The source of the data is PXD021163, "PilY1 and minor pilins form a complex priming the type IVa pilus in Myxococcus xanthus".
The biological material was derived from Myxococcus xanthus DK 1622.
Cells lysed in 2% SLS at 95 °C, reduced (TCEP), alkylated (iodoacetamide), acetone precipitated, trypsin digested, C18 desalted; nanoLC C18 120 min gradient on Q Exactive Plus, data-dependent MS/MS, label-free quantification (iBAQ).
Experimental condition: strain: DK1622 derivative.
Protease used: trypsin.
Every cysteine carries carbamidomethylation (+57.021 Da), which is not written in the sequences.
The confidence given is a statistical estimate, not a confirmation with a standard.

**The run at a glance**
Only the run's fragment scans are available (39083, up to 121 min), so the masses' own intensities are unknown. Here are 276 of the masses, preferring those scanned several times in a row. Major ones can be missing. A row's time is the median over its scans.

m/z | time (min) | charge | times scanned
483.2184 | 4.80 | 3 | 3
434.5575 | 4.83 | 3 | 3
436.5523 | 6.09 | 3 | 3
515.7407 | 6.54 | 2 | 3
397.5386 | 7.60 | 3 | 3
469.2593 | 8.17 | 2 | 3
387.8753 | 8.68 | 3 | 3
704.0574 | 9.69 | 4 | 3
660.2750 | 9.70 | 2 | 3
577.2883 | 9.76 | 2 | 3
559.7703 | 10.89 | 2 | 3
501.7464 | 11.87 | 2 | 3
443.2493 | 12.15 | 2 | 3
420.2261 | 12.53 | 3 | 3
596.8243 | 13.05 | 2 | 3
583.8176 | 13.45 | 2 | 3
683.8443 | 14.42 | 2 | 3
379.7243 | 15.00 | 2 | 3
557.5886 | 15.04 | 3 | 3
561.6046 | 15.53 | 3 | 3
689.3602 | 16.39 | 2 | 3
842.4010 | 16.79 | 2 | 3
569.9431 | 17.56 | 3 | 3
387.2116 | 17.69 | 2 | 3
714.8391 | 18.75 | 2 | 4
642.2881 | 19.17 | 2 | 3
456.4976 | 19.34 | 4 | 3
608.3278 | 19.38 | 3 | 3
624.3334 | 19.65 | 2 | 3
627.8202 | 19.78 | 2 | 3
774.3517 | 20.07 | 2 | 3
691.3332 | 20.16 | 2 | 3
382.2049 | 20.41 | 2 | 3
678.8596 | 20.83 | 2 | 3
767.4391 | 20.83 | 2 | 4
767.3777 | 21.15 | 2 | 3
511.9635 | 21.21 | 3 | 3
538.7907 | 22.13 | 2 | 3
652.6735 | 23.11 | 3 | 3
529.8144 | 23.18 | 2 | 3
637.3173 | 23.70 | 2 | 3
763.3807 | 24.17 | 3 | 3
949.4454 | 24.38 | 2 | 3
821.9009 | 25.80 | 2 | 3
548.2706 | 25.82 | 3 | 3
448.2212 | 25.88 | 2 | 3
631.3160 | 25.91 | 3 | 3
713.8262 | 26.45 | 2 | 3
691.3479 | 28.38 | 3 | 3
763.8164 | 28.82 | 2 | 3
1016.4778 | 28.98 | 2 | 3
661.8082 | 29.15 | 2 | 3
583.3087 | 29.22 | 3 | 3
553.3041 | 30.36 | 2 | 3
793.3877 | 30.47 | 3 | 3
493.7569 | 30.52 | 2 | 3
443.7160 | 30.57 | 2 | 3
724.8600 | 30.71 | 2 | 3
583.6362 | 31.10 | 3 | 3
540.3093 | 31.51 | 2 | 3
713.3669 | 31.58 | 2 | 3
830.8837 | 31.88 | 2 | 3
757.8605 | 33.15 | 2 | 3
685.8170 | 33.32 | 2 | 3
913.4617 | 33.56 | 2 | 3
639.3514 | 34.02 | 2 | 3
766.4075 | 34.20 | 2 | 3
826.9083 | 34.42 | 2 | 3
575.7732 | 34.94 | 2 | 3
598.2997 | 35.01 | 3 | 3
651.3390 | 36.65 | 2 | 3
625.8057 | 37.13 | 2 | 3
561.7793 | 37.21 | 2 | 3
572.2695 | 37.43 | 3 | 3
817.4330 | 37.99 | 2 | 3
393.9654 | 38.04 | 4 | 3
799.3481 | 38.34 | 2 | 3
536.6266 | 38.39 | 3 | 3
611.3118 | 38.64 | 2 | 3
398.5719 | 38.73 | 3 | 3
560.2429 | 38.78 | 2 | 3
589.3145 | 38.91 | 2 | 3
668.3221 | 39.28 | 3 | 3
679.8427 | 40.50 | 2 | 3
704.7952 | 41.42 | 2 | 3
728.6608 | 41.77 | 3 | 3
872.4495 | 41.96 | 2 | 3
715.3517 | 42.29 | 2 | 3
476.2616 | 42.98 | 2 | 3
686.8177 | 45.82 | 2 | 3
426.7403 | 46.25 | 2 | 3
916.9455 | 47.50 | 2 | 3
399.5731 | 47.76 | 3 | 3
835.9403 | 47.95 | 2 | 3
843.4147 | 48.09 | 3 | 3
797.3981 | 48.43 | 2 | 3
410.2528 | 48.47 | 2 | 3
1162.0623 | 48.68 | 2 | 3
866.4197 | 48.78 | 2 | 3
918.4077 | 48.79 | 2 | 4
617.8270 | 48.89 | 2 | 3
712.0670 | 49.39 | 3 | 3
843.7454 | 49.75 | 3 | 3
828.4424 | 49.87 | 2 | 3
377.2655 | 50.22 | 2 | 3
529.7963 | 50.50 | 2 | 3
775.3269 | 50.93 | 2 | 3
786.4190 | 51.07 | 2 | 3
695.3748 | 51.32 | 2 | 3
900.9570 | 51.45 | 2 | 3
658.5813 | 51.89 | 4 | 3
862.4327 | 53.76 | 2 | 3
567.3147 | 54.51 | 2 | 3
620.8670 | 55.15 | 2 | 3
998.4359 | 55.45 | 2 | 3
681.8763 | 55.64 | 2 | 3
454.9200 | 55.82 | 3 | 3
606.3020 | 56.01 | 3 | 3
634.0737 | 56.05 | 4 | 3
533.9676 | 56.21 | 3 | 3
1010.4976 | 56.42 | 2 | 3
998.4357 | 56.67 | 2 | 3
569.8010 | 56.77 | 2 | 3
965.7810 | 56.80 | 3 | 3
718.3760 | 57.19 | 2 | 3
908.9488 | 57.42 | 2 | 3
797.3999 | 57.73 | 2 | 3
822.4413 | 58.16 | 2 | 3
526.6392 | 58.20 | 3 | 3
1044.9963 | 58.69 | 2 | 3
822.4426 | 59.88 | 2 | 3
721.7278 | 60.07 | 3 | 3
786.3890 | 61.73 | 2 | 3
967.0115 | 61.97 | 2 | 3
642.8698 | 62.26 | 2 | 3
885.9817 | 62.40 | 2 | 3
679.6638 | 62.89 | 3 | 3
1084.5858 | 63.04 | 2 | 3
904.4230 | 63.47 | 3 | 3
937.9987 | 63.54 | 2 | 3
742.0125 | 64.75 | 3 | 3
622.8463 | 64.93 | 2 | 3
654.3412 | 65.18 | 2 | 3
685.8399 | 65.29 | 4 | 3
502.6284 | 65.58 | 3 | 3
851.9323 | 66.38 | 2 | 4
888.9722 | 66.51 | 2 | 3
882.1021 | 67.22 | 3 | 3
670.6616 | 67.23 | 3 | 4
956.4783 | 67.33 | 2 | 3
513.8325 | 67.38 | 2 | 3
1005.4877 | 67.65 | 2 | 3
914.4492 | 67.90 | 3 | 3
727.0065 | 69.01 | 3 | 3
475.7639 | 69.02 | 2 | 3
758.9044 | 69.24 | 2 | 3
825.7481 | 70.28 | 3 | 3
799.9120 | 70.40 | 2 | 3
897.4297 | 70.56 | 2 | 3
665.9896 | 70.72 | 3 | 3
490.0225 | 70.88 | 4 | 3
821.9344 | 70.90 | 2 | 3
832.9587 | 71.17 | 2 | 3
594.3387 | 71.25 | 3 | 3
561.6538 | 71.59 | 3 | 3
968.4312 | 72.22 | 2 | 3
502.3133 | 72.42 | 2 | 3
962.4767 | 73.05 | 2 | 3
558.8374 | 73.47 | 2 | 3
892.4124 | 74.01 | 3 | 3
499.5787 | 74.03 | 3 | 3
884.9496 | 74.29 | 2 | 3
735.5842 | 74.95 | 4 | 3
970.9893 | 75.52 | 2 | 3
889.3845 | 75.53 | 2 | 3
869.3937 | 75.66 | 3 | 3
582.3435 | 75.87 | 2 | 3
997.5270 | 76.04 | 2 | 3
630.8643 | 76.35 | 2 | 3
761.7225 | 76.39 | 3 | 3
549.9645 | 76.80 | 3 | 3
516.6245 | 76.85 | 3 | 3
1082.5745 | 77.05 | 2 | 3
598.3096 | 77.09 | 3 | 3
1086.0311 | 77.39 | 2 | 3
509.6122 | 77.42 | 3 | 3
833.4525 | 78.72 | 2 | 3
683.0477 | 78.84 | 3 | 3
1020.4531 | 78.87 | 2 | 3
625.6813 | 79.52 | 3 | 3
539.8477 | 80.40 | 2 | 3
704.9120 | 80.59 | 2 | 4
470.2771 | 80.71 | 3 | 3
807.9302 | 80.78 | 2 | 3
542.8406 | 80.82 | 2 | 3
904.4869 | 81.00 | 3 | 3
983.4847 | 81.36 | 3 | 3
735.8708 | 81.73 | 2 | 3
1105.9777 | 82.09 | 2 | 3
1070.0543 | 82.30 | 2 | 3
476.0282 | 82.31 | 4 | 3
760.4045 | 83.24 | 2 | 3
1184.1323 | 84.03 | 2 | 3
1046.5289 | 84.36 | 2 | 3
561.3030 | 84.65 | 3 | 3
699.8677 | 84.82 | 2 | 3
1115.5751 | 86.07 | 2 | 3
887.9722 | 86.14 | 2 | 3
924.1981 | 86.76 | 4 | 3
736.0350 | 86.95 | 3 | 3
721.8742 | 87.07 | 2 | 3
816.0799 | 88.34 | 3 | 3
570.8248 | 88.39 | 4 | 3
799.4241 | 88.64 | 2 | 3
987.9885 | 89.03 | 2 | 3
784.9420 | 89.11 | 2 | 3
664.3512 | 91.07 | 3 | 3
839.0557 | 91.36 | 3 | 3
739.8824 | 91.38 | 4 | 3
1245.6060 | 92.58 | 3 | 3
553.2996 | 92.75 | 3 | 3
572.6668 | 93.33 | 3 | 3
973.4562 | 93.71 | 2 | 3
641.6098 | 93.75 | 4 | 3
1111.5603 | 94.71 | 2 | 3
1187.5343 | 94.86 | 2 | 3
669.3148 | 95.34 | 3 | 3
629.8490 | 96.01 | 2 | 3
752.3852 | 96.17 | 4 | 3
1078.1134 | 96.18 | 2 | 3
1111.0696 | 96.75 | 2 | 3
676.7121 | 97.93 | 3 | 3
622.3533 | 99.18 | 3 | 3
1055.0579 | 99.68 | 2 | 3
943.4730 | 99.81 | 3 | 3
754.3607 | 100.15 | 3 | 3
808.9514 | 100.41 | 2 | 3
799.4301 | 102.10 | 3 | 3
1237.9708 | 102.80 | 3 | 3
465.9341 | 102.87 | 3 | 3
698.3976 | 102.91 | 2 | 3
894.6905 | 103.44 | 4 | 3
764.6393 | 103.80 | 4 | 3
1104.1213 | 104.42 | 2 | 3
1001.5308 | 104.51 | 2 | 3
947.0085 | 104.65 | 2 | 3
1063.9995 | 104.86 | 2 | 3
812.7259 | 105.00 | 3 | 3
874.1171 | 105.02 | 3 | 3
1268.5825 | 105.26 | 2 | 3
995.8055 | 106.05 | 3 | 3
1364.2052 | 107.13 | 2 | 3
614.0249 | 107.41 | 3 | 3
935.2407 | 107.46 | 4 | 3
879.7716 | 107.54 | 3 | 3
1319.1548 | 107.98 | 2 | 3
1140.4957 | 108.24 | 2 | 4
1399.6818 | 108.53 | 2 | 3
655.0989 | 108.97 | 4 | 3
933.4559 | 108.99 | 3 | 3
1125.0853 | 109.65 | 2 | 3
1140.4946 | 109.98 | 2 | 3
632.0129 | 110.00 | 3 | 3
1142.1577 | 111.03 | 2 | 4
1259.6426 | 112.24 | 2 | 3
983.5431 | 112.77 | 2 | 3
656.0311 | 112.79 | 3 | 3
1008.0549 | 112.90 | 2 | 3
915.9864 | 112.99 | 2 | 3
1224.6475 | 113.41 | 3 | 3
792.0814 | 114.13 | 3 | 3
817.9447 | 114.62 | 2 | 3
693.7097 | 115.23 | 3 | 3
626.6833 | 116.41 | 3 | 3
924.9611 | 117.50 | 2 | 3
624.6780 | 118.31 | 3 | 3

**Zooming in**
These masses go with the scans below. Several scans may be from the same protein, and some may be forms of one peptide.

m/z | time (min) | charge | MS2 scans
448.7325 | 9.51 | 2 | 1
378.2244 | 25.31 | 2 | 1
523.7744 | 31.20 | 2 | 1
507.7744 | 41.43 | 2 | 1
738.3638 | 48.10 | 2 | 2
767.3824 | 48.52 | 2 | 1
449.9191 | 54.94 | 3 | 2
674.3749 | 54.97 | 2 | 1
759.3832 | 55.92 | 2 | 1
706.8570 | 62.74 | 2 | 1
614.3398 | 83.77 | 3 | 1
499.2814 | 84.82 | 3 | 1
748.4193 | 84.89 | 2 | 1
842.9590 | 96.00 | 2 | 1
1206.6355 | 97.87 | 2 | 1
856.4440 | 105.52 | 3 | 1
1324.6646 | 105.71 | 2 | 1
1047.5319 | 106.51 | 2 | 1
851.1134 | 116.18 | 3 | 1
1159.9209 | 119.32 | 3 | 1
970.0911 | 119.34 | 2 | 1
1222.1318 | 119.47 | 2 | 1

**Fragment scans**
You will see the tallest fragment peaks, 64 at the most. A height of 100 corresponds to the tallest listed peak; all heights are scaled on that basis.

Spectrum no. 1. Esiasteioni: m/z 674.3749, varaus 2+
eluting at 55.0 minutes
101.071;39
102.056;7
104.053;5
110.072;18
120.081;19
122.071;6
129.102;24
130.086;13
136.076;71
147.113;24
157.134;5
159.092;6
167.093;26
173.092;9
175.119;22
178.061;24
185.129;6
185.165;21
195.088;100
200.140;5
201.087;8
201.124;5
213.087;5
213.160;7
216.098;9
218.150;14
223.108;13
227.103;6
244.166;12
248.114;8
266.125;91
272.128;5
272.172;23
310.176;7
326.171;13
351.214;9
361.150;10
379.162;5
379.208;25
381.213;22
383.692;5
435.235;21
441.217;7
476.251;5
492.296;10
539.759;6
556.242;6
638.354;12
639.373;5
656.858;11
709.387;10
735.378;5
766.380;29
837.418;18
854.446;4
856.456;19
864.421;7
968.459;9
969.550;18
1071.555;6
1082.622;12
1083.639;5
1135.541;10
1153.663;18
Assignment: GHAILFASGIYAK
Confidence: 70%
Other candidates: GHALLFASGIYAK, probability 30%
Protein: L-erythro-3,5-diaminohexanoate dehydrogenase N-terminal domain-containing protein (MXAN_4391, Q1D459)
Annotation for the leading candidate:
195.088	b2+
266.125	b3+
136.076	immonium Y
167.093	a2+
379.208	b4+
129.102	y1-H2O+
147.113	y1+
381.213	y3+
120.081	immonium F
856.456	y8+
969.550	y9+
1153.663	y11+
110.072	immonium H
218.150	y2+
130.086	y1-NH3+
638.354	y6+
1082.622	y10+
492.296	b5+
709.387	y7+
216.098	int(ASG)
351.214	a4+
248.114	b3-H2O+
185.129	int(AI)
200.140	y2-H2O+
157.134	int(AI-CO)
201.124	y2-NH3+
854.446	b9+
Likely also present: YSQMAPLDMYK [z=2] - y2+ 310.176, b3+ 379.162, y3+ 441.217, y4+ 556.242, y6+ 766.380, y7+ 837.418, y8+ 968.459

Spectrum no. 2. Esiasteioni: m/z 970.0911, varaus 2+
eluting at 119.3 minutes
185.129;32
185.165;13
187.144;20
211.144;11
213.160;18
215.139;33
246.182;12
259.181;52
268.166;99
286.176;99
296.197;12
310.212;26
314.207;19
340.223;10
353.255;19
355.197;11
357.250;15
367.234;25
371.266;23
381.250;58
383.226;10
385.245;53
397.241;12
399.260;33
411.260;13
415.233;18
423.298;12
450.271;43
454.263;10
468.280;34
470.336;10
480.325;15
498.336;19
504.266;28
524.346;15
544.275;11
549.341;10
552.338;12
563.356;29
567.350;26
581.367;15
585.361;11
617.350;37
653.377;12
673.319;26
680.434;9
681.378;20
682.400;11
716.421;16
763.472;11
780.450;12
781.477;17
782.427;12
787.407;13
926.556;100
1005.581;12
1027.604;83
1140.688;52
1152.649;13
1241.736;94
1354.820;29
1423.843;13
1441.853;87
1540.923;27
Assignment: IATLVSLTLTPLVIEEVK
Confidence: 99%
Protein: L-erythro-3,5-diaminohexanoate dehydrogenase N-terminal domain-containing protein (MXAN_4391, Q1D459)
Annotation:
926.556	y8+
268.166	b3-H2O+
286.176	b3+
1241.736	y11+
1441.853	y13+
1027.604	y9+
381.250	b4-H2O+
385.245	int(ATLV)
1140.688	y10+
617.350	y5+
215.139	int(TL)
399.260	b4+
185.129	b2+
1354.820	y12+
504.266	y4+
1540.923	y14+
310.212	int(PLV)
567.350	b6-H2O+
371.266	a4+
681.378	int(PLVIEE)
187.144	int(TL-CO)
314.207	int(TLV)
213.160	int(LV)
781.477	b8-H2O+
716.421	y6+
411.260	int(TPLV)
185.165	int(LV-CO)
1423.843	y13-H2O+
552.338	int(PLVIE)
423.298	int(PLVI)
246.182	y2+
296.197	int(TLV-H2O)
211.144	int(PL)
585.361	b6+
680.434	b7-H2O+

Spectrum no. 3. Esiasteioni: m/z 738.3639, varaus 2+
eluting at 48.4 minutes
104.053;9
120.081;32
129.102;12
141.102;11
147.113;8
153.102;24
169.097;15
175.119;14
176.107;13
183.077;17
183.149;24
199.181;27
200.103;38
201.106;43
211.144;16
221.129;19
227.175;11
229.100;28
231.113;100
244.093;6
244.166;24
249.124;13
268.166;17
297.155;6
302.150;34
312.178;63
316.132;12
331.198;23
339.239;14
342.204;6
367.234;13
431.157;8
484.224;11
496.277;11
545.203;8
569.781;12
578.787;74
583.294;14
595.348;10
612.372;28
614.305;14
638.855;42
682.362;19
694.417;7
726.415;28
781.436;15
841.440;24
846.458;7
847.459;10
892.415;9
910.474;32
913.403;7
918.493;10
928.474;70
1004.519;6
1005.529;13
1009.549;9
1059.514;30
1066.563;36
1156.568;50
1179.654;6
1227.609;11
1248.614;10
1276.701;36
Assignment: FTAPMSN(+0.98)NPALSPK
Confidence: 95%
Protein: Phosphoenolpyruvate carboxykinase [GTP] (pckG, Q1DCV2)
Annotation:
231.113	b2-H2O+
578.787	y11++
928.474	y9+
1156.568	y11+
201.106	int(PM-CO)
302.150	b3-H2O+
120.081	immonium F
1059.514	y10+
229.100	int(PM)
726.415	y7+
612.372	y6+
244.166	y2+
841.440	y8+
331.198	y3+
221.129	a2+
169.097	int(AP)
614.305	y12++
249.124	b2+
569.781	y11-H2O++
316.132	int(PMS)
129.102	y1-H2O+
141.102	int(AP-CO)
1227.609	y12+
595.348	y6-NH3+
104.053	immonium M
147.113	y1+
545.203	int(PMSN(+0.98)N)
431.157	int(PMSN(+0.98))

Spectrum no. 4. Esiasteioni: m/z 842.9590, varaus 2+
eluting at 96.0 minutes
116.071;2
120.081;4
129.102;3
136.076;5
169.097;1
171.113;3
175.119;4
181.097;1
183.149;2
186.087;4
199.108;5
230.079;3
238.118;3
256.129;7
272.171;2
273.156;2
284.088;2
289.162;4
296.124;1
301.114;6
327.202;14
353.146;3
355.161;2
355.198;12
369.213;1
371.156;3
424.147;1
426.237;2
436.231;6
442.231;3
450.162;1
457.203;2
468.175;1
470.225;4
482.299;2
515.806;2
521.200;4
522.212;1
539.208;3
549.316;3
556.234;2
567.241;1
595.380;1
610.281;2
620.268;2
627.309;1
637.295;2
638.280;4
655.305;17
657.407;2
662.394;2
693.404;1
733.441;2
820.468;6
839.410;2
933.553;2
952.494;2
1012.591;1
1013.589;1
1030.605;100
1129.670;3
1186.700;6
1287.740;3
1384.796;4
Assignment: ANDPTGVPISALIFGGR
Confidence: 99%
Protein: Phosphoenolpyruvate carboxykinase [GTP] (pckG, Q1DCV2)
Annotation:
1030.605	y10+
655.305	b7+
355.198	int(PTGV)
256.129	int(PTG)
820.468	y8+
1186.700	y12+
436.231	y4+
301.114	b3+
199.108	int(PT)
186.087	b2+
1384.796	y14+
638.280	b7-NH3+
120.081	immonium F
289.162	y3+
175.119	y1+
238.118	int(PTG-H2O)
1129.670	y11+
549.316	y5+
230.079	int(ND)
371.156	int(DPTG)
539.208	b6-NH3+
171.113	int(PT-CO)
1287.740	y13+
556.234	b6+
482.299	int(PISAL)
933.553	y9+
733.441	y7+
662.394	y6+
284.088	b3-NH3+
515.806	y10++
637.295	b7-H2O+
1013.589	y10-H2O+ isotope
181.097	int(PT-H2O)
595.380	int(PISALI)
1012.591	y10-H2O+
369.213	int(PISA)
627.309	a7+

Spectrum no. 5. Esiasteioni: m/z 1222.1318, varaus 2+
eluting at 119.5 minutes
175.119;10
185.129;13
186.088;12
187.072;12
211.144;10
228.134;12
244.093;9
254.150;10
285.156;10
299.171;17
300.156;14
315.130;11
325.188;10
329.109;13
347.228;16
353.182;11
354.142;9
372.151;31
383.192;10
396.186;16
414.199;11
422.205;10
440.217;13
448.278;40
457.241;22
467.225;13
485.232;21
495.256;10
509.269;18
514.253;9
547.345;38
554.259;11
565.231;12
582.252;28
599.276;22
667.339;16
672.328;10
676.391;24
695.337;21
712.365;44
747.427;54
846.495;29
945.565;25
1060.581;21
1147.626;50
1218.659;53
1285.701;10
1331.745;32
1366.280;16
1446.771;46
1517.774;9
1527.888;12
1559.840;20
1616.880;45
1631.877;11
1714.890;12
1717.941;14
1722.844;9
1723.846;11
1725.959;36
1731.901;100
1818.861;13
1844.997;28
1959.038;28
Assignment: ADQGLNLN(+0.98)GLDLASDVVAEVTSIK
Confidence: 99%
Protein: Phosphoenolpyruvate carboxykinase [GTP] (pckG, Q1DCV2)
Annotation:
1731.901	y17+
747.427	y7+
1218.659	y12+
1147.626	y11+
1446.771	y14+
1616.880	y16+
712.365	b7+
448.278	y4+
547.345	y5+
1331.745	y13+
372.151	b4+
846.495	y8+
582.252	b6-NH3+
1959.038	y19+
1844.997	y18+
945.565	y9+
676.391	y6+
599.276	b6+
457.241	a5+
695.337	b7-NH3+
1060.581	y10+
485.232	b5+
1559.840	y15+
299.171	int(QGL)
347.228	y3+
300.156	int(DLA)
185.129	int(LA)
467.225	b5-H2O+
1714.890	y17-NH3+
187.072	b2+
228.134	int(LN)
186.088	int(QG)
315.130	b3+
414.199	int(DQGL)
285.156	int(GLN)
354.142	b4-H2O+
244.093	int(DQ)

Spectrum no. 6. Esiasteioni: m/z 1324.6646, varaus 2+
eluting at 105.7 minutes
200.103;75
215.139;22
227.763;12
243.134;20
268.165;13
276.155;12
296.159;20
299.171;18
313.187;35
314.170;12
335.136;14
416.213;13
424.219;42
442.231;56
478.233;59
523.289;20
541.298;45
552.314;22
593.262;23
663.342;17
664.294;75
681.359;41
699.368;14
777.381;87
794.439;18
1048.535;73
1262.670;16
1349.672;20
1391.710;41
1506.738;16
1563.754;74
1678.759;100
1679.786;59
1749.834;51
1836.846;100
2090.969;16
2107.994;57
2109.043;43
Assignment: no peptide assigned

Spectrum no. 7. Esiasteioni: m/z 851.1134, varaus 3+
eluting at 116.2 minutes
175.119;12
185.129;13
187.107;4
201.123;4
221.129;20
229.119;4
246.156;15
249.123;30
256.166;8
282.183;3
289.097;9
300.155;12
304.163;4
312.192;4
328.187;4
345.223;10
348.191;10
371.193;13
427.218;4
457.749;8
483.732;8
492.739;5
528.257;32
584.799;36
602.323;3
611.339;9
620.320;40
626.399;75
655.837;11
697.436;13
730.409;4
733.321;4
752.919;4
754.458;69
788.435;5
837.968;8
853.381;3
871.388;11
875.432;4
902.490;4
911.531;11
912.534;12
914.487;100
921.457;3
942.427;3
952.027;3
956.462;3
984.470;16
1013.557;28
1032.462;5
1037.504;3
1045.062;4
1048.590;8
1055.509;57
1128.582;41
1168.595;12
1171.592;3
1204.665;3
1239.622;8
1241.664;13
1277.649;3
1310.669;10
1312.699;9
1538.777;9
Assignment: LPTDMPDTLALAALDVCGAPALVAR
Confidence: 98%
Protein: L-erythro-3,5-diaminohexanoate dehydrogenase N-terminal domain-containing protein (MXAN_4391, Q1D459)
Annotation:
914.487	y9+
626.399	y6+
754.458	y8+
1055.509	b10+
1128.582	y11+
1013.557	y10+
984.470	b9+
246.156	y2+
697.436	y7+
1241.664	y12+
371.193	int(AALD)
185.129	int(LA)
300.155	int(ALD)
175.119	y1+
1168.595	b11+
871.388	b8+
1310.669	b13+
345.223	y3+
289.097	int(CGA)
1312.699	y13+
1538.777	b15+
611.339	int(PDTLAL)
457.749	y9++
256.166	int(ALA)
1239.622	b12+
229.119	int(LD)
312.192	b3+
328.187	int(LDV)
427.218	b4+
201.123	int(LD-CO)
853.381	b8-H2O+
282.183	int(PAL)
1037.504	b10-H2O+

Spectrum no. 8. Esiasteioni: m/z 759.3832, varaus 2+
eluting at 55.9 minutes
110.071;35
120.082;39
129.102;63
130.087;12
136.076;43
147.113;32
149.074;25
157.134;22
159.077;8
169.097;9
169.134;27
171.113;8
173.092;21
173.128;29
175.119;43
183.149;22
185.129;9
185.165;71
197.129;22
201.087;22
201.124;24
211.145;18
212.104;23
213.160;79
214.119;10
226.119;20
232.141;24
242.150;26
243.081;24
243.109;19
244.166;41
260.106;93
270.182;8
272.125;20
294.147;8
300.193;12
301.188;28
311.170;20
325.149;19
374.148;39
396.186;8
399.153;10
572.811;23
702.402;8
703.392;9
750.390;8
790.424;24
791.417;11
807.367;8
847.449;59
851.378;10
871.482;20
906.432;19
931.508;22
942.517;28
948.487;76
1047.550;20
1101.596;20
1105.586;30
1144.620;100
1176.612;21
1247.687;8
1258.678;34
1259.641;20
Assignment: MQNPVTGSGGMLIGR
Confidence: 99%
Protein: L-erythro-3,5-diaminohexanoate dehydrogenase N-terminal domain-containing protein (MXAN_4391, Q1D459)
Annotation:
1144.620	y12+
260.106	b2+
948.487	y10+
847.449	y9+
175.119	y1+
374.148	b3+
790.424	y8+
232.141	y2+
243.081	b2-NH3+
572.811	y12++
311.170	int(NPV)
1047.550	y11+
703.392	y7+

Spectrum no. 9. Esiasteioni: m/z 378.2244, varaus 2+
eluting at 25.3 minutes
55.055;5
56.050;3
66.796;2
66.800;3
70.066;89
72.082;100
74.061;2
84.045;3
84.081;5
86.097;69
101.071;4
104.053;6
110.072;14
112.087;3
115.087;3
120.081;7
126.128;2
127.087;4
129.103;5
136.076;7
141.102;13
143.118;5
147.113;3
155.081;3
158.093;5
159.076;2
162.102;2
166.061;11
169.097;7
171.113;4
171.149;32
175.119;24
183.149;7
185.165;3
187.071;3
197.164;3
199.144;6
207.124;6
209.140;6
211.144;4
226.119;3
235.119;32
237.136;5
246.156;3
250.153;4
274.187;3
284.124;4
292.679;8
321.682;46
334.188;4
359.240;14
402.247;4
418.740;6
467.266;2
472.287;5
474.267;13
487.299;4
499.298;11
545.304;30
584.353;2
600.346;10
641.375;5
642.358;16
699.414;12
Assignment: LPADLAR
Confidence: 50%
Other candidates: IPADIAR, probability 50%
Protein: Dihydrofolate reductase (folA, Q1CZU3)
Annotation for the leading candidate:
70.066	immonium P
86.097	immonium L/I
321.682	y6++
545.304	y5+
175.119	y1+
642.358	y6+
359.240	y3+
474.267	y4+
141.102	int(PA-CO)
169.097	int(PA)
183.149	a2+
158.093	y1-NH3+
211.144	b2+
284.124	int(PAD)
112.087	immonium R-NH3
187.071	int(AD)
246.156	y2+
159.076	int(AD-CO)
Likely also present: VVPHVTPGAVR [z=3] - b2+ 199.144, y2+ 274.187, y4+ 402.247, y5+ 499.298, y6+ 600.346, y7+ 699.414

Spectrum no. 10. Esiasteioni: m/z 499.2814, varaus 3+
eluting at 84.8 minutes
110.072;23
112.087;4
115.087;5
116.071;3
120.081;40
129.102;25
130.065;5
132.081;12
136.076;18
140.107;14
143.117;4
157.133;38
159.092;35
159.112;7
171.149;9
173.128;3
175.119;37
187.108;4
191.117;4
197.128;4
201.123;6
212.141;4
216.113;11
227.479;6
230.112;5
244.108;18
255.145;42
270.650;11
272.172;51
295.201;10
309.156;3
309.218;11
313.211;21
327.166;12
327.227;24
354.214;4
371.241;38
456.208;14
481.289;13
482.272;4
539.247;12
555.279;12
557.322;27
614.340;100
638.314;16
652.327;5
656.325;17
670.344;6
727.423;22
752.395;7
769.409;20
Assignment: VPTQETLLGWVPR
Confidence: 99%
Protein: Phosphoenolpyruvate carboxykinase [GTP] (pckG, Q1DCV2)
Annotation:
614.340	y5+
272.172	y2+
255.145	y2-NH3+
371.241	y3+
175.119	y1+
159.092	immonium W
557.322	y4+
727.423	y6+
769.409	b7+
244.108	int(GW)
656.325	b6+
638.314	b6-H2O+
456.208	int(PTQE)
327.166	int(PTQ)
555.279	b5+
216.113	int(GW-CO)
270.650	y4-NH3++
670.344	int(PTQETL)
230.112	int(TQ)
112.087	immonium R-NH3
354.214	y3-NH3+
197.128	b2+
309.156	int(PTQ-H2O)

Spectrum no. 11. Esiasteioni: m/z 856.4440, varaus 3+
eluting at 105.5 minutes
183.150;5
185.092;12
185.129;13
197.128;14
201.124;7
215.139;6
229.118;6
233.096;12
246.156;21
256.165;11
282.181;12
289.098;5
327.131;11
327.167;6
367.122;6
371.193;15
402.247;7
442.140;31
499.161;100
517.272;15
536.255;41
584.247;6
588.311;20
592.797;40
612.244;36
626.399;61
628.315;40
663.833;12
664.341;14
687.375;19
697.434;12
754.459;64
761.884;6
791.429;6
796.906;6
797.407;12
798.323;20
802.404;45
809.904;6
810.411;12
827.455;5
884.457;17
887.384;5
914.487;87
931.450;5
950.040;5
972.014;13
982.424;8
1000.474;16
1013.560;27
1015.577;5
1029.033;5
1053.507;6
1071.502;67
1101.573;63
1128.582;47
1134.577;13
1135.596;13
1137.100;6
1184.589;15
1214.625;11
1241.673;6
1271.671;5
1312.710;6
Compared with scan 7, the neutral mass is about 15.99 Da heavier. Recurring here: that scan's y6+, y7+, y8+, y9+, y10+, y11+, y12+ and y13+. Shifted by that mass: that scan's b8+ to 887.384, b9+ to 1000.474, b10+ to 1071.502, b11+ to 1184.589.
Assignment: LPTDM(+15.99)PDTLALAALDVCGAPALVAR
Confidence: 98%
Protein: L-erythro-3,5-diaminohexanoate dehydrogenase N-terminal domain-containing protein (MXAN_4391, Q1D459)
Annotation:
914.487	y9+
1071.502	b10+
754.459	y8+
626.399	y6+
1128.582	y11+
1013.560	y10+
246.156	y2+
1000.474	b9+
371.193	int(AALD)
1184.589	b11+
697.434	y7+
282.181	int(PAL)
256.165	int(ALA)
1053.507	b10-H2O+
1241.673	y12+
1312.710	y13+
183.150	a2+
289.098	int(CGA)
887.384	b8+

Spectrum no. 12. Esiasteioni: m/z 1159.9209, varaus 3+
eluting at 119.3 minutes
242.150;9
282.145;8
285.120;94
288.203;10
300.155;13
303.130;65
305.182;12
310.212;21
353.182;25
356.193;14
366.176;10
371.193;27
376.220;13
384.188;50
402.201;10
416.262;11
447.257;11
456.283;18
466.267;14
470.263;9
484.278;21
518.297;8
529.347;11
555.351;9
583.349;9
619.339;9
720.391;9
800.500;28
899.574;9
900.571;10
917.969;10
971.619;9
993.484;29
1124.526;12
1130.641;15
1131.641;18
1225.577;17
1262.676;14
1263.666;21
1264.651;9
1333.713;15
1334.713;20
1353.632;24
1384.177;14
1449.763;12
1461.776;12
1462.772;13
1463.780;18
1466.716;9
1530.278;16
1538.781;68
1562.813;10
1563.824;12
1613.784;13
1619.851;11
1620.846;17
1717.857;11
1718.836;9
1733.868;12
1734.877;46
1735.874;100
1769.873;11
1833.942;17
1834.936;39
Assignment: SNTVPLVLQAFNWTHGVFLGATMGSETTAAATGK
Confidence: 90%
Protein: Phosphoenolpyruvate carboxykinase [GTP] (pckG, Q1DCV2)
Annotation:
285.120	b3-H2O+
1538.781	y30++
303.130	b3+
384.188	b4-H2O+
993.484	y11+
1353.632	y15+
310.212	int(VPL)
1225.577	y13+
1530.278	y30-NH3++
1384.177	y27++
1613.784	y17+
376.220	y4+
1124.526	y12+
305.182	y3+
1769.873	y19+
447.257	y5+
402.201	b4+
1466.716	y16+
619.339	y7+
720.391	y8+
242.150	int(LGA)
518.297	y6+

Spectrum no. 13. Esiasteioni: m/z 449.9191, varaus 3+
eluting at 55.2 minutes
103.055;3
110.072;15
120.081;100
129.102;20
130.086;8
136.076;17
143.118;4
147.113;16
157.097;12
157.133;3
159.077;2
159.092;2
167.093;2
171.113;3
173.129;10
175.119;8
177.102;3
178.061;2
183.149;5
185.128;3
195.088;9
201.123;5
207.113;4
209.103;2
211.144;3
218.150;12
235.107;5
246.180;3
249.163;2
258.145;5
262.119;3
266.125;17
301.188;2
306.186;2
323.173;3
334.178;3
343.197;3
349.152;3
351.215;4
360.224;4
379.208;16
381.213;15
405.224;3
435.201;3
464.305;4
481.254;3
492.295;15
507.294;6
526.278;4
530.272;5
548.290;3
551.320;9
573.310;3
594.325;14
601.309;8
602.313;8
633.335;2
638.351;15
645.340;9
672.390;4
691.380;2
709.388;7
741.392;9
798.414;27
Assignment: GHAILFASGIYAK
Confidence: 70%
Other candidates: GHALLFASGIYAK, probability 30%
Protein: L-erythro-3,5-diaminohexanoate dehydrogenase N-terminal domain-containing protein (MXAN_4391, Q1D459)
Annotation for the leading candidate:
120.081	immonium F
129.102	y1-H2O+
266.125	b3+
136.076	immonium Y
147.113	y1+
379.208	b4+
381.213	y3+
492.295	b5+
110.072	immonium H
638.351	y6+
218.150	y2+
551.320	y5+
195.088	b2+
130.086	y1-NH3+
709.388	y7+
201.123	y2-NH3+
235.107	int(YA)
258.145	int(SGI)
207.113	int(YA-CO)
143.118	int(GI-CO)
351.215	a4+
157.133	int(AI-CO)
171.113	int(GI)
334.178	int(GIY)
185.128	int(AI)
159.077	int(AS)
691.380	y7-H2O+
209.103	int(HA)
167.093	a2+
Likely also present: RFPEAVPLMER [z=3] - y1+ 175.119, y3+ 435.201, b4+ 530.272, y4+ 548.290, b5+ 601.309, y5+ 645.340

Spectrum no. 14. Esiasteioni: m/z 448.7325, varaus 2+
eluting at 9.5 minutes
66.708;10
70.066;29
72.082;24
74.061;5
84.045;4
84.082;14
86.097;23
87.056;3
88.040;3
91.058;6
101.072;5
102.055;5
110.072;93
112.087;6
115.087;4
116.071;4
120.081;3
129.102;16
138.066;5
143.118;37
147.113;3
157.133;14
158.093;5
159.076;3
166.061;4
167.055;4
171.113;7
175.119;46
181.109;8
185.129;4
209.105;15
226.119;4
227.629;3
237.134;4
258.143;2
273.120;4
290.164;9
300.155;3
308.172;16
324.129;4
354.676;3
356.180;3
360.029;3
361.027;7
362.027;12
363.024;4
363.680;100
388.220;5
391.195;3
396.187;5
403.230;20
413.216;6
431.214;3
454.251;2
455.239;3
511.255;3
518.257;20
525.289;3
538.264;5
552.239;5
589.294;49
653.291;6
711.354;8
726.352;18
Assignment: AVHADIDR
Confidence: 99%
Protein: L-erythro-3,5-diaminohexanoate dehydrogenase N-terminal domain-containing protein (MXAN_4391, Q1D459)
Annotation:
363.680	y6++
110.072	immonium H
589.294	y5+
175.119	y1+
143.118	a2+
72.082	immonium V
86.097	immonium L/I
403.230	y3+
518.257	y4+
726.352	y6+
308.172	b3+
209.105	int(HA)
290.164	b3-H2O+
181.109	int(HA-CO)
171.113	b2+
413.216	y7++
112.087	immonium R-NH3
158.093	y1-NH3+
324.129	int(HAD)
237.134	int(VH)
273.120	y2-NH3+
88.040	immonium D
354.676	y6-H2O++
Likely also present: ALDAAHAAR [z=2] - b2+ 185.129, b3+ 300.155, y4+ 454.251, y5+ 525.289, y7+ 711.354

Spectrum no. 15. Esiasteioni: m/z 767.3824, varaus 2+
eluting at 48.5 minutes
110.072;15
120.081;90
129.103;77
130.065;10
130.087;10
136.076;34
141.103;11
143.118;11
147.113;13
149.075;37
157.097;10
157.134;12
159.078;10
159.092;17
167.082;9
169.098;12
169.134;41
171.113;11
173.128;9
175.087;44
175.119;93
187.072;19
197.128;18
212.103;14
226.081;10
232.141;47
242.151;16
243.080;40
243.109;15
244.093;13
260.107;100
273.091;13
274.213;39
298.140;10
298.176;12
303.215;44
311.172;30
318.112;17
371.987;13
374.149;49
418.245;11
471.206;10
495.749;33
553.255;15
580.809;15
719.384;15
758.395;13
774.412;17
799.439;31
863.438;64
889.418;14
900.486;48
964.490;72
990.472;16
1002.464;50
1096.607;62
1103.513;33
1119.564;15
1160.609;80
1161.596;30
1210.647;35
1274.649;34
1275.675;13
Against scan 8, the neutral mass is about 16.00 Da heavier. The peaks in common include scan 8's b2+, b3+, y1+ and y2+. Moved by the same mass, divided by the ion's charge: that scan's y7+ to 719.384, y9+ to 863.438, y10+ to 964.490, y12+ to 1160.609, y12++ to 580.809.
Assignment: MQNPVTGSGGM(+15.99)LIGR
Confidence: 99%
Protein: L-erythro-3,5-diaminohexanoate dehydrogenase N-terminal domain-containing protein (MXAN_4391, Q1D459)
Annotation:
260.107	b2+
175.119	y1+
1160.609	y12+
964.490	y10+
863.438	y9+
1096.607	y12-CH4SO+
374.149	b3+
900.486	y10-CH4SO+
232.141	y2+
243.080	b2-NH3+
1210.647	y13-CH4SO+
1274.649	y13+
799.439	y9-CH4SO+
311.172	int(NPV)
580.809	y12++
719.384	y7+
298.176	int(PVT)
471.206	b4+

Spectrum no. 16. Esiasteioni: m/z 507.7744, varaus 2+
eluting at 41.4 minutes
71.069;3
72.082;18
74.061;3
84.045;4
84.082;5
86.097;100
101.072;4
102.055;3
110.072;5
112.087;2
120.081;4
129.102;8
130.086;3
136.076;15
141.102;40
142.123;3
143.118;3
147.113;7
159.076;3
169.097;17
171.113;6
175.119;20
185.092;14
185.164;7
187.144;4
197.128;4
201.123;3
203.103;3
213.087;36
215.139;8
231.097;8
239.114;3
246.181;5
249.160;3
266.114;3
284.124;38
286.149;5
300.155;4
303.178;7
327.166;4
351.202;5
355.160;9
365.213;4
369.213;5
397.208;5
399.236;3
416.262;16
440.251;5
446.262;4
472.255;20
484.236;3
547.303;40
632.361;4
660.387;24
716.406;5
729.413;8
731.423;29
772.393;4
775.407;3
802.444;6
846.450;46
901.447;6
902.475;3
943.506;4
Assignment: APDALMLQR
Confidence: 99%
Protein: Phosphoenolpyruvate carboxykinase [GTP] (pckG, Q1DCV2)
Annotation:
86.097	immonium L/I
846.450	y7+
141.102	a2+
547.303	y4+
284.124	b3+
213.087	int(PD)
731.423	y6+
660.387	y5+
175.119	y1+
472.255	y8++
169.097	b2+
416.262	y3+
185.092	int(PD-CO)
355.160	b4+
303.178	y2+
286.149	y2-NH3+
397.208	int(PDAL)
101.072	immonium Q
327.166	a4+
84.045	immonium Q-NH3
943.506	y8+
300.155	int(DAL)
266.114	b3-H2O+
399.236	y3-NH3+
112.087	immonium R-NH3

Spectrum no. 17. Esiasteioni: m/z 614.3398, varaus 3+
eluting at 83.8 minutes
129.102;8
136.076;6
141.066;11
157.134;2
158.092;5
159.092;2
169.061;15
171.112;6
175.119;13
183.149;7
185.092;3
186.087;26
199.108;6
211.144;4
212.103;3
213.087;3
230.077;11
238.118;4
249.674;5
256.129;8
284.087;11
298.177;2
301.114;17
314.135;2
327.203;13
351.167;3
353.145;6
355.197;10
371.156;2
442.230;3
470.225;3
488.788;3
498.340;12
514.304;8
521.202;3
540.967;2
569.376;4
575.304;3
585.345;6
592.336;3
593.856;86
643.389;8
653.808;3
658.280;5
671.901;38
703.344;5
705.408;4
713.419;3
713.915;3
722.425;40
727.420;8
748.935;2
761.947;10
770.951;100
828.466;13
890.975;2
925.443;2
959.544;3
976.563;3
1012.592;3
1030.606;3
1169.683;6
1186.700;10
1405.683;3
Relative to scan 4, the neutral mass is about 156.09 Da heavier. Shared peaks include scan 4's b2+, b3+ and y1+. Moved by the same mass, divided by the ion's charge: scan 4's y4+ to 592.336 (y5+ here), y5+ to 705.408 (y6+ here), y8+ to 976.563 (y9+ here), y10+ to 1186.700 (y11+ here), y10++ to 593.856 (y11++ here).
Assignment: ANDPTGVPISALIFGGRR
Confidence: 99%
Protein: Phosphoenolpyruvate carboxykinase [GTP] (pckG, Q1DCV2)
Annotation:
770.951	y15++
593.856	y11++
722.425	y14++
671.901	y13++
186.087	b2+
301.114	b3+
169.061	b2-NH3+
828.466	y16++
175.119	y1+
284.087	b3-NH3+
230.077	int(ND)
1186.700	y11+
761.947	y15-H2O++
355.197	int(PTGV)
256.129	int(PTG)
514.304	y15+++
643.389	y12++
183.149	int(PI-CO)
199.108	int(PT)
1169.683	y11-NH3+
171.112	int(PT-CO)
585.345	y11-NH3++
158.092	a2+
211.144	int(PI)
238.118	int(PTG-H2O)
705.408	y6+
185.092	int(DP-CO)
592.336	y5+
959.544	y9-NH3+
713.915	y14-NH3++
713.419	y14-H2O++
575.304	y5-NH3+
976.563	y9+
213.087	int(DP)
488.788	y9++
371.156	int(DPTG)
314.135	int(DPT)
298.177	int(PIS)

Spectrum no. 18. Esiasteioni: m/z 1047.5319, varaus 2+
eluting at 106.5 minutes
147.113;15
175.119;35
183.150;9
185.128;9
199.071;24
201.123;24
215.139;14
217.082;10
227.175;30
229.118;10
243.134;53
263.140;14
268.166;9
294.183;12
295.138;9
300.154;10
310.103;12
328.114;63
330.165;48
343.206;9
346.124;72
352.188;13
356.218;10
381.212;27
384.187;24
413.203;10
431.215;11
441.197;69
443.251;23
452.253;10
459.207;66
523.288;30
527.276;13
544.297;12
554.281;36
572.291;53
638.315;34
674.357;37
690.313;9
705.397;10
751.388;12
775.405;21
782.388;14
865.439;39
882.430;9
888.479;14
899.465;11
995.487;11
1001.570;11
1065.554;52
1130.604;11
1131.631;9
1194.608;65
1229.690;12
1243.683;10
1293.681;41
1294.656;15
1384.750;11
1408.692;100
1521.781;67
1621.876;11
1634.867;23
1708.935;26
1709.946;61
Assignment: ESELLIDVESLNIDAASFK isolated at M+1
Confidence: 90%
Protein: L-erythro-3,5-diaminohexanoate dehydrogenase N-terminal domain-containing protein (MXAN_4391, Q1D459)
Annotation:
1408.692	y13+
346.124	b3+
441.197	b4-H2O+
1521.781	y14+
459.207	b4+
1194.608	y11+
328.114	b3-H2O+
572.291	b5+
243.134	int(EL)
1065.554	y10+
330.165	int(SEL)
1293.681	y12+
865.439	y8+
554.281	b5-H2O+
638.315	y6+
523.288	y5+
227.175	int(LL)
381.212	y3+
199.071	b2-H2O+
201.123	int(SL)
443.251	int(SELL)
1634.867	y15+
147.113	y1+
215.139	int(EL-CO)
782.388	b7-H2O+
294.183	y2+
544.297	a5+
751.388	y7+
431.215	a4+
899.465	b8+
452.253	y4+
300.154	int(IDA)
356.218	int(ELL)
217.082	b2+
229.118	int(ID)

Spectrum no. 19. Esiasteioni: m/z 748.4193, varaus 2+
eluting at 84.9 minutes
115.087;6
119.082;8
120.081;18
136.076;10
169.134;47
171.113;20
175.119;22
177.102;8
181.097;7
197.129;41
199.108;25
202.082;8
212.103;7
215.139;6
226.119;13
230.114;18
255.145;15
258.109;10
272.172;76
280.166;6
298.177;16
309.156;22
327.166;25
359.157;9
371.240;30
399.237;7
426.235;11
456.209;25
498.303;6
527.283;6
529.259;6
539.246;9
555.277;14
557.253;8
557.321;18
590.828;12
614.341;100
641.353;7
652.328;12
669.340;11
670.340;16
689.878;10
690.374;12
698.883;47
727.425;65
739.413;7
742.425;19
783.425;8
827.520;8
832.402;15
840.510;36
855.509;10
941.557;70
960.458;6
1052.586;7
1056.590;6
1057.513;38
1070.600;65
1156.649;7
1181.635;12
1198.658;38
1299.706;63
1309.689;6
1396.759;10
The same neutral mass as scan 10, in a different charge state and at about the same time. Recurring here: scan 10's b2+, b5+, y1+, y2+, y3+, y4+, y5+ and y6+.
Assignment: VPTQETLLGWVPR
Confidence: 99%
Protein: Phosphoenolpyruvate carboxykinase [GTP] (pckG, Q1DCV2)
Annotation:
614.341	y5+
272.172	y2+
941.557	y8+
1070.600	y9+
727.425	y6+
1299.706	y11+
169.134	a2+
698.883	y12++
197.129	b2+
1198.658	y10+
840.510	y7+
371.240	y3+
199.108	int(PT)
456.209	int(PTQE)
327.166	int(PTQ)
309.156	int(PTQ-H2O)
175.119	y1+
171.113	int(LG)
230.114	int(TQ)
557.321	y4+
298.177	b3+
670.340	int(PTQETL)
255.145	y2-NH3+
555.277	b5+
590.828	y10-H2O++
1181.635	y10-NH3+
690.374	y12-NH3++
426.235	b4+
689.878	y12-H2O++
1396.759	y12+
258.109	int(QE)
359.157	int(TQE)
557.253	int(PTQET)
739.413	precursor-H2O++
641.353	y11-H2O++
1052.586	y9-H2O+
181.097	int(PT-H2O)
212.103	int(TQ-H2O)
215.139	int(TL)
527.283	a5+
280.166	b3-H2O+
Likely also present: ELRVPFISNQPQYSMLYR [z=3] - b3+ 399.237, b4+ 498.303, y5+ 669.340, b6+ 742.425, y6+ 832.402, b7+ 855.509, y7+ 960.458, b9+ 1056.590, y8+ 1057.513

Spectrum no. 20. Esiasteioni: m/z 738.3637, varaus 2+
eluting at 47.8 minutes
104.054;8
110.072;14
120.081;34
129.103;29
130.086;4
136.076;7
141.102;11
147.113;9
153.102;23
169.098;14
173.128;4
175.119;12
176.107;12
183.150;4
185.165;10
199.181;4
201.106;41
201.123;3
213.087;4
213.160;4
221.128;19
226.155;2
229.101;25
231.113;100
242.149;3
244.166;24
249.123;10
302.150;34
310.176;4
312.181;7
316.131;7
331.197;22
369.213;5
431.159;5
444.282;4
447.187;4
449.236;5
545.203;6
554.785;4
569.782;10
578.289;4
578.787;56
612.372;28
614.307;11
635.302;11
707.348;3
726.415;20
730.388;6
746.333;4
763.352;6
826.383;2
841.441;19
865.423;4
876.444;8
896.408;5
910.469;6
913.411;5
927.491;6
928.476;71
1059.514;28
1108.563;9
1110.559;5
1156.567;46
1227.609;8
Same precursor as scan 3. Recurring here: that scan's y7+, y8+, y9+, y10+, y11+, y11++, y12+ and y12++.
Assignment: FTAPMSN(+0.98)NPALSPK
Confidence: 98%
Protein: Phosphoenolpyruvate carboxykinase [GTP] (pckG, Q1DCV2)
Annotation:
231.113	b2-H2O+
928.476	y9+
578.787	y11++
1156.567	y11+
201.106	int(PM-CO)
302.150	b3-H2O+
120.081	immonium F
129.103	y1-H2O+
1059.514	y10+
612.372	y6+
229.101	int(PM)
244.166	y2+
331.197	y3+
726.415	y7+
221.128	a2+
841.441	y8+
169.098	int(AP)
141.102	int(AP-CO)
614.307	y12++
569.782	y11-H2O++
249.123	b2+
147.113	y1+
104.054	immonium M
1227.609	y12+
316.131	int(PMS)
545.203	int(PMSN(+0.98)N)
910.469	y9-H2O+
431.159	int(PMSN(+0.98))
369.213	int(PALS)
130.086	y1-NH3+
444.282	y4+
173.128	int(LS-CO)
201.123	int(LS)
226.155	y2-H2O+

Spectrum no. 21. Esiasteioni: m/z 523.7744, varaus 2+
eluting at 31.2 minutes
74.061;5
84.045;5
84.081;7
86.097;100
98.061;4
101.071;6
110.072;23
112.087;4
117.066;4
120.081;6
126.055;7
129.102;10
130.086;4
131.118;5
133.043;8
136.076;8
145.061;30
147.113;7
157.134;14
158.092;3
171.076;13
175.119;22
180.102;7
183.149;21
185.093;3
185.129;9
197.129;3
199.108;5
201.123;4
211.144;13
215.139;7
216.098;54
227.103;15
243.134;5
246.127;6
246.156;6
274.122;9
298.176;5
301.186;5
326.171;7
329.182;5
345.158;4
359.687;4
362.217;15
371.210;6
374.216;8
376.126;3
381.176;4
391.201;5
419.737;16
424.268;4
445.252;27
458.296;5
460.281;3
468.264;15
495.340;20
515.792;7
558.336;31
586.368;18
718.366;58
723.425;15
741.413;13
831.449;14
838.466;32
Assignment: SGALCLAQAR
Confidence: 99%
Protein: L-erythro-3,5-diaminohexanoate dehydrogenase N-terminal domain-containing protein (MXAN_4391, Q1D459)
Annotation:
86.097	immonium L/I
718.366	y6+
216.098	b3+
558.336	y5+
145.061	b2+
445.252	y4+
175.119	y1+
831.449	y7+
157.134	int(AL-CO)
274.122	int(LC)
185.129	int(AL)
133.043	immonium C(cam)
374.216	y3+
101.071	immonium Q
246.127	int(LC-CO)
246.156	y2+
301.186	a4+
329.182	b4+
84.045	immonium Q-NH3
345.158	int(ALC)
117.066	a2+
359.687	y6++
112.087	immonium R-NH3
158.092	y1-NH3+

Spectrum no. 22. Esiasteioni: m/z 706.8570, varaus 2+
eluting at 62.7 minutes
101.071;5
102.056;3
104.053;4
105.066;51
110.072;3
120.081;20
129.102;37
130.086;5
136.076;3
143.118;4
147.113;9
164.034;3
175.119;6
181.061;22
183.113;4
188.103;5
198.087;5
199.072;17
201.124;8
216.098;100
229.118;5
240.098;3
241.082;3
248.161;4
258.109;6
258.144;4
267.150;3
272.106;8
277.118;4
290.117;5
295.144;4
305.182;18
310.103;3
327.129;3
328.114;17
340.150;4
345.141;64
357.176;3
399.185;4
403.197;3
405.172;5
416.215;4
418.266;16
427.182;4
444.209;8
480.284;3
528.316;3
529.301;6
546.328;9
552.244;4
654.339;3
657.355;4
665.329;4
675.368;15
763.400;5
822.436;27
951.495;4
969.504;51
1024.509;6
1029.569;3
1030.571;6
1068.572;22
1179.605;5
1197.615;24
Assignment: SQEVFFEQLGTK
Confidence: 99%
Protein: Phosphoenolpyruvate carboxykinase [GTP] (pckG, Q1DCV2)
Annotation:
216.098	b2+
345.141	b3+
969.504	y8+
129.102	y1-H2O+
822.436	y7+
1197.615	y10+
1068.572	y9+
120.081	immonium F
305.182	y3+
328.114	b3-NH3+
199.072	b2-NH3+
418.266	y4+
675.368	y6+
147.113	y1+
546.328	y5+
201.124	int(EV-CO)
444.209	b4+
258.109	int(QE)
529.301	y5-NH3+
188.103	a2+
229.118	int(EV)
130.086	y1-NH3+
101.071	immonium Q
1179.605	y10-H2O+
198.087	b2-H2O+
416.215	a4+
295.144	int(FF)
427.182	b4-NH3+
277.118	int(FE)
657.355	y6-H2O+
248.161	y2+
552.244	int(FFEQ)
951.495	y8-H2O+
267.150	int(FF-CO)
327.129	b3-H2O+
654.339	y11-H2O++
528.316	y5-H2O+
102.056	immonium E
240.098	int(QE-H2O)
357.176	int(QEV)

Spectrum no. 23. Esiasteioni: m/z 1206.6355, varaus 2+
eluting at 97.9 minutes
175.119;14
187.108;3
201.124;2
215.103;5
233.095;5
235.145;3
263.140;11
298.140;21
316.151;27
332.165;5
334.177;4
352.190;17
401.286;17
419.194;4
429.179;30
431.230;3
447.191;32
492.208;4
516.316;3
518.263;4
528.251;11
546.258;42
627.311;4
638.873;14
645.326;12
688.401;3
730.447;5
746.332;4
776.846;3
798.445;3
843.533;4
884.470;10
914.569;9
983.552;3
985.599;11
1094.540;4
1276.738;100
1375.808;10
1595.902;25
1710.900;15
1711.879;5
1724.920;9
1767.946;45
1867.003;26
Assignment: DVTMVVGN(+0.98)GYVPGHAALTLDLLR
Confidence: 98%
Protein: L-erythro-3,5-diaminohexanoate dehydrogenase N-terminal domain-containing protein (MXAN_4391, Q1D459)
Annotation:
1276.738	y12+
1767.946	y17+
546.258	b5+
447.191	b4+
429.179	b4-H2O+
316.151	b3+
1867.003	y18+
1595.902	y15+
298.140	b3-H2O+
401.286	y3+
1710.900	y16+
638.873	y12++
175.119	y1+
645.326	b6+
528.251	b5-H2O+
263.140	int(YV)
985.599	y9+
1375.808	y13+
884.470	y17++
914.569	y8+
233.095	int(TM)
332.165	int(VTM)
215.103	b2+
730.447	y6+
843.533	y7+
627.311	b6-H2O+
518.263	a5+
419.194	a4+
235.145	int(YV-CO)
798.445	y15++
688.401	y13++
187.108	a2+
983.552	y19++
431.230	int(VTMV)
516.316	y4+
776.846	b16-NH3++
201.124	int(VT)

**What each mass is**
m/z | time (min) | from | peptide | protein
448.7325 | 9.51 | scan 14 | AVHADIDR | L-erythro-3,5-diaminohexanoate dehydrogenase N-terminal domain-containing protein (Q1D459)
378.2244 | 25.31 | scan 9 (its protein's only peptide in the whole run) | LPADLAR (I or L uncertain) | folA (rests on one peptide)
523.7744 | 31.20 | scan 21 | SGALCLAQAR | L-erythro-3,5-diaminohexanoate dehydrogenase N-terminal domain-containing protein (Q1D459)
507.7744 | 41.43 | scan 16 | APDALMLQR | pckG
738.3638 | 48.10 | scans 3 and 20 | FTAPMSN(+0.98)NPALSPK | pckG
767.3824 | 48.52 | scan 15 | MQNPVTGSGGM(+15.99)LIGR | L-erythro-3,5-diaminohexanoate dehydrogenase N-terminal domain-containing protein (Q1D459)
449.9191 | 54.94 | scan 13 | GHAILFASGIYAK (I or L uncertain) | L-erythro-3,5-diaminohexanoate dehydrogenase N-terminal domain-containing protein (Q1D459)
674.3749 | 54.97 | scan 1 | GHAILFASGIYAK (I or L uncertain) | L-erythro-3,5-diaminohexanoate dehydrogenase N-terminal domain-containing protein (Q1D459)
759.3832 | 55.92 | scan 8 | MQNPVTGSGGMLIGR | L-erythro-3,5-diaminohexanoate dehydrogenase N-terminal domain-containing protein (Q1D459)
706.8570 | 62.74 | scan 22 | SQEVFFEQLGTK | pckG
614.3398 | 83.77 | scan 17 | ANDPTGVPISALIFGGRR | pckG
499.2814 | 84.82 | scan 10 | VPTQETLLGWVPR | pckG
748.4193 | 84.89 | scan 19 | VPTQETLLGWVPR | pckG
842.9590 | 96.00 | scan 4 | ANDPTGVPISALIFGGR | pckG
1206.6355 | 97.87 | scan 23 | DVTMVVGN(+0.98)GYVPGHAALTLDLLR | L-erythro-3,5-diaminohexanoate dehydrogenase N-terminal domain-containing protein (Q1D459)
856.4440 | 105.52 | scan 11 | LPTDM(+15.99)PDTLALAALDVCGAPALVAR | L-erythro-3,5-diaminohexanoate dehydrogenase N-terminal domain-containing protein (Q1D459)
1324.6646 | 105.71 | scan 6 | unlabelled | -
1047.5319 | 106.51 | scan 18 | ESELLIDVESLNIDAASFK isolated at M+1 | L-erythro-3,5-diaminohexanoate dehydrogenase N-terminal domain-containing protein (Q1D459)
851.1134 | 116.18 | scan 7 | LPTDMPDTLALAALDVCGAPALVAR | L-erythro-3,5-diaminohexanoate dehydrogenase N-terminal domain-containing protein (Q1D459)
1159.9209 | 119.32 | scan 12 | SNTVPLVLQAFNWTHGVFLGATMGSETTAAATGK | pckG
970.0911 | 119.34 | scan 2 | IATLVSLTLTPLVIEEVK | L-erythro-3,5-diaminohexanoate dehydrogenase N-terminal domain-containing protein (Q1D459)
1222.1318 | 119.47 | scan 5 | ADQGLNLN(+0.98)GLDLASDVVAEVTSIK | pckG

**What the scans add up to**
- Scans 1, 2, 7, 8, 11, 13, 14, 15, 18, 21 and 23: 8 peptides of L-erythro-3,5-diaminohexanoate dehydrogenase N-terminal domain-containing protein (MXAN_4391, Q1D459). These scans cover residues 33-51, 78-92, 112-137, 142-179, 195-204 and 307-329 of its 343 residues.
- Scans 3, 4, 5, 10, 12, 16, 17, 19, 20 and 22: 8 peptides of Phosphoenolpyruvate carboxykinase [GTP] (pckG, Q1DCV2). These scans cover residues 381-446, 522-558 and 568-588 of its 597 residues.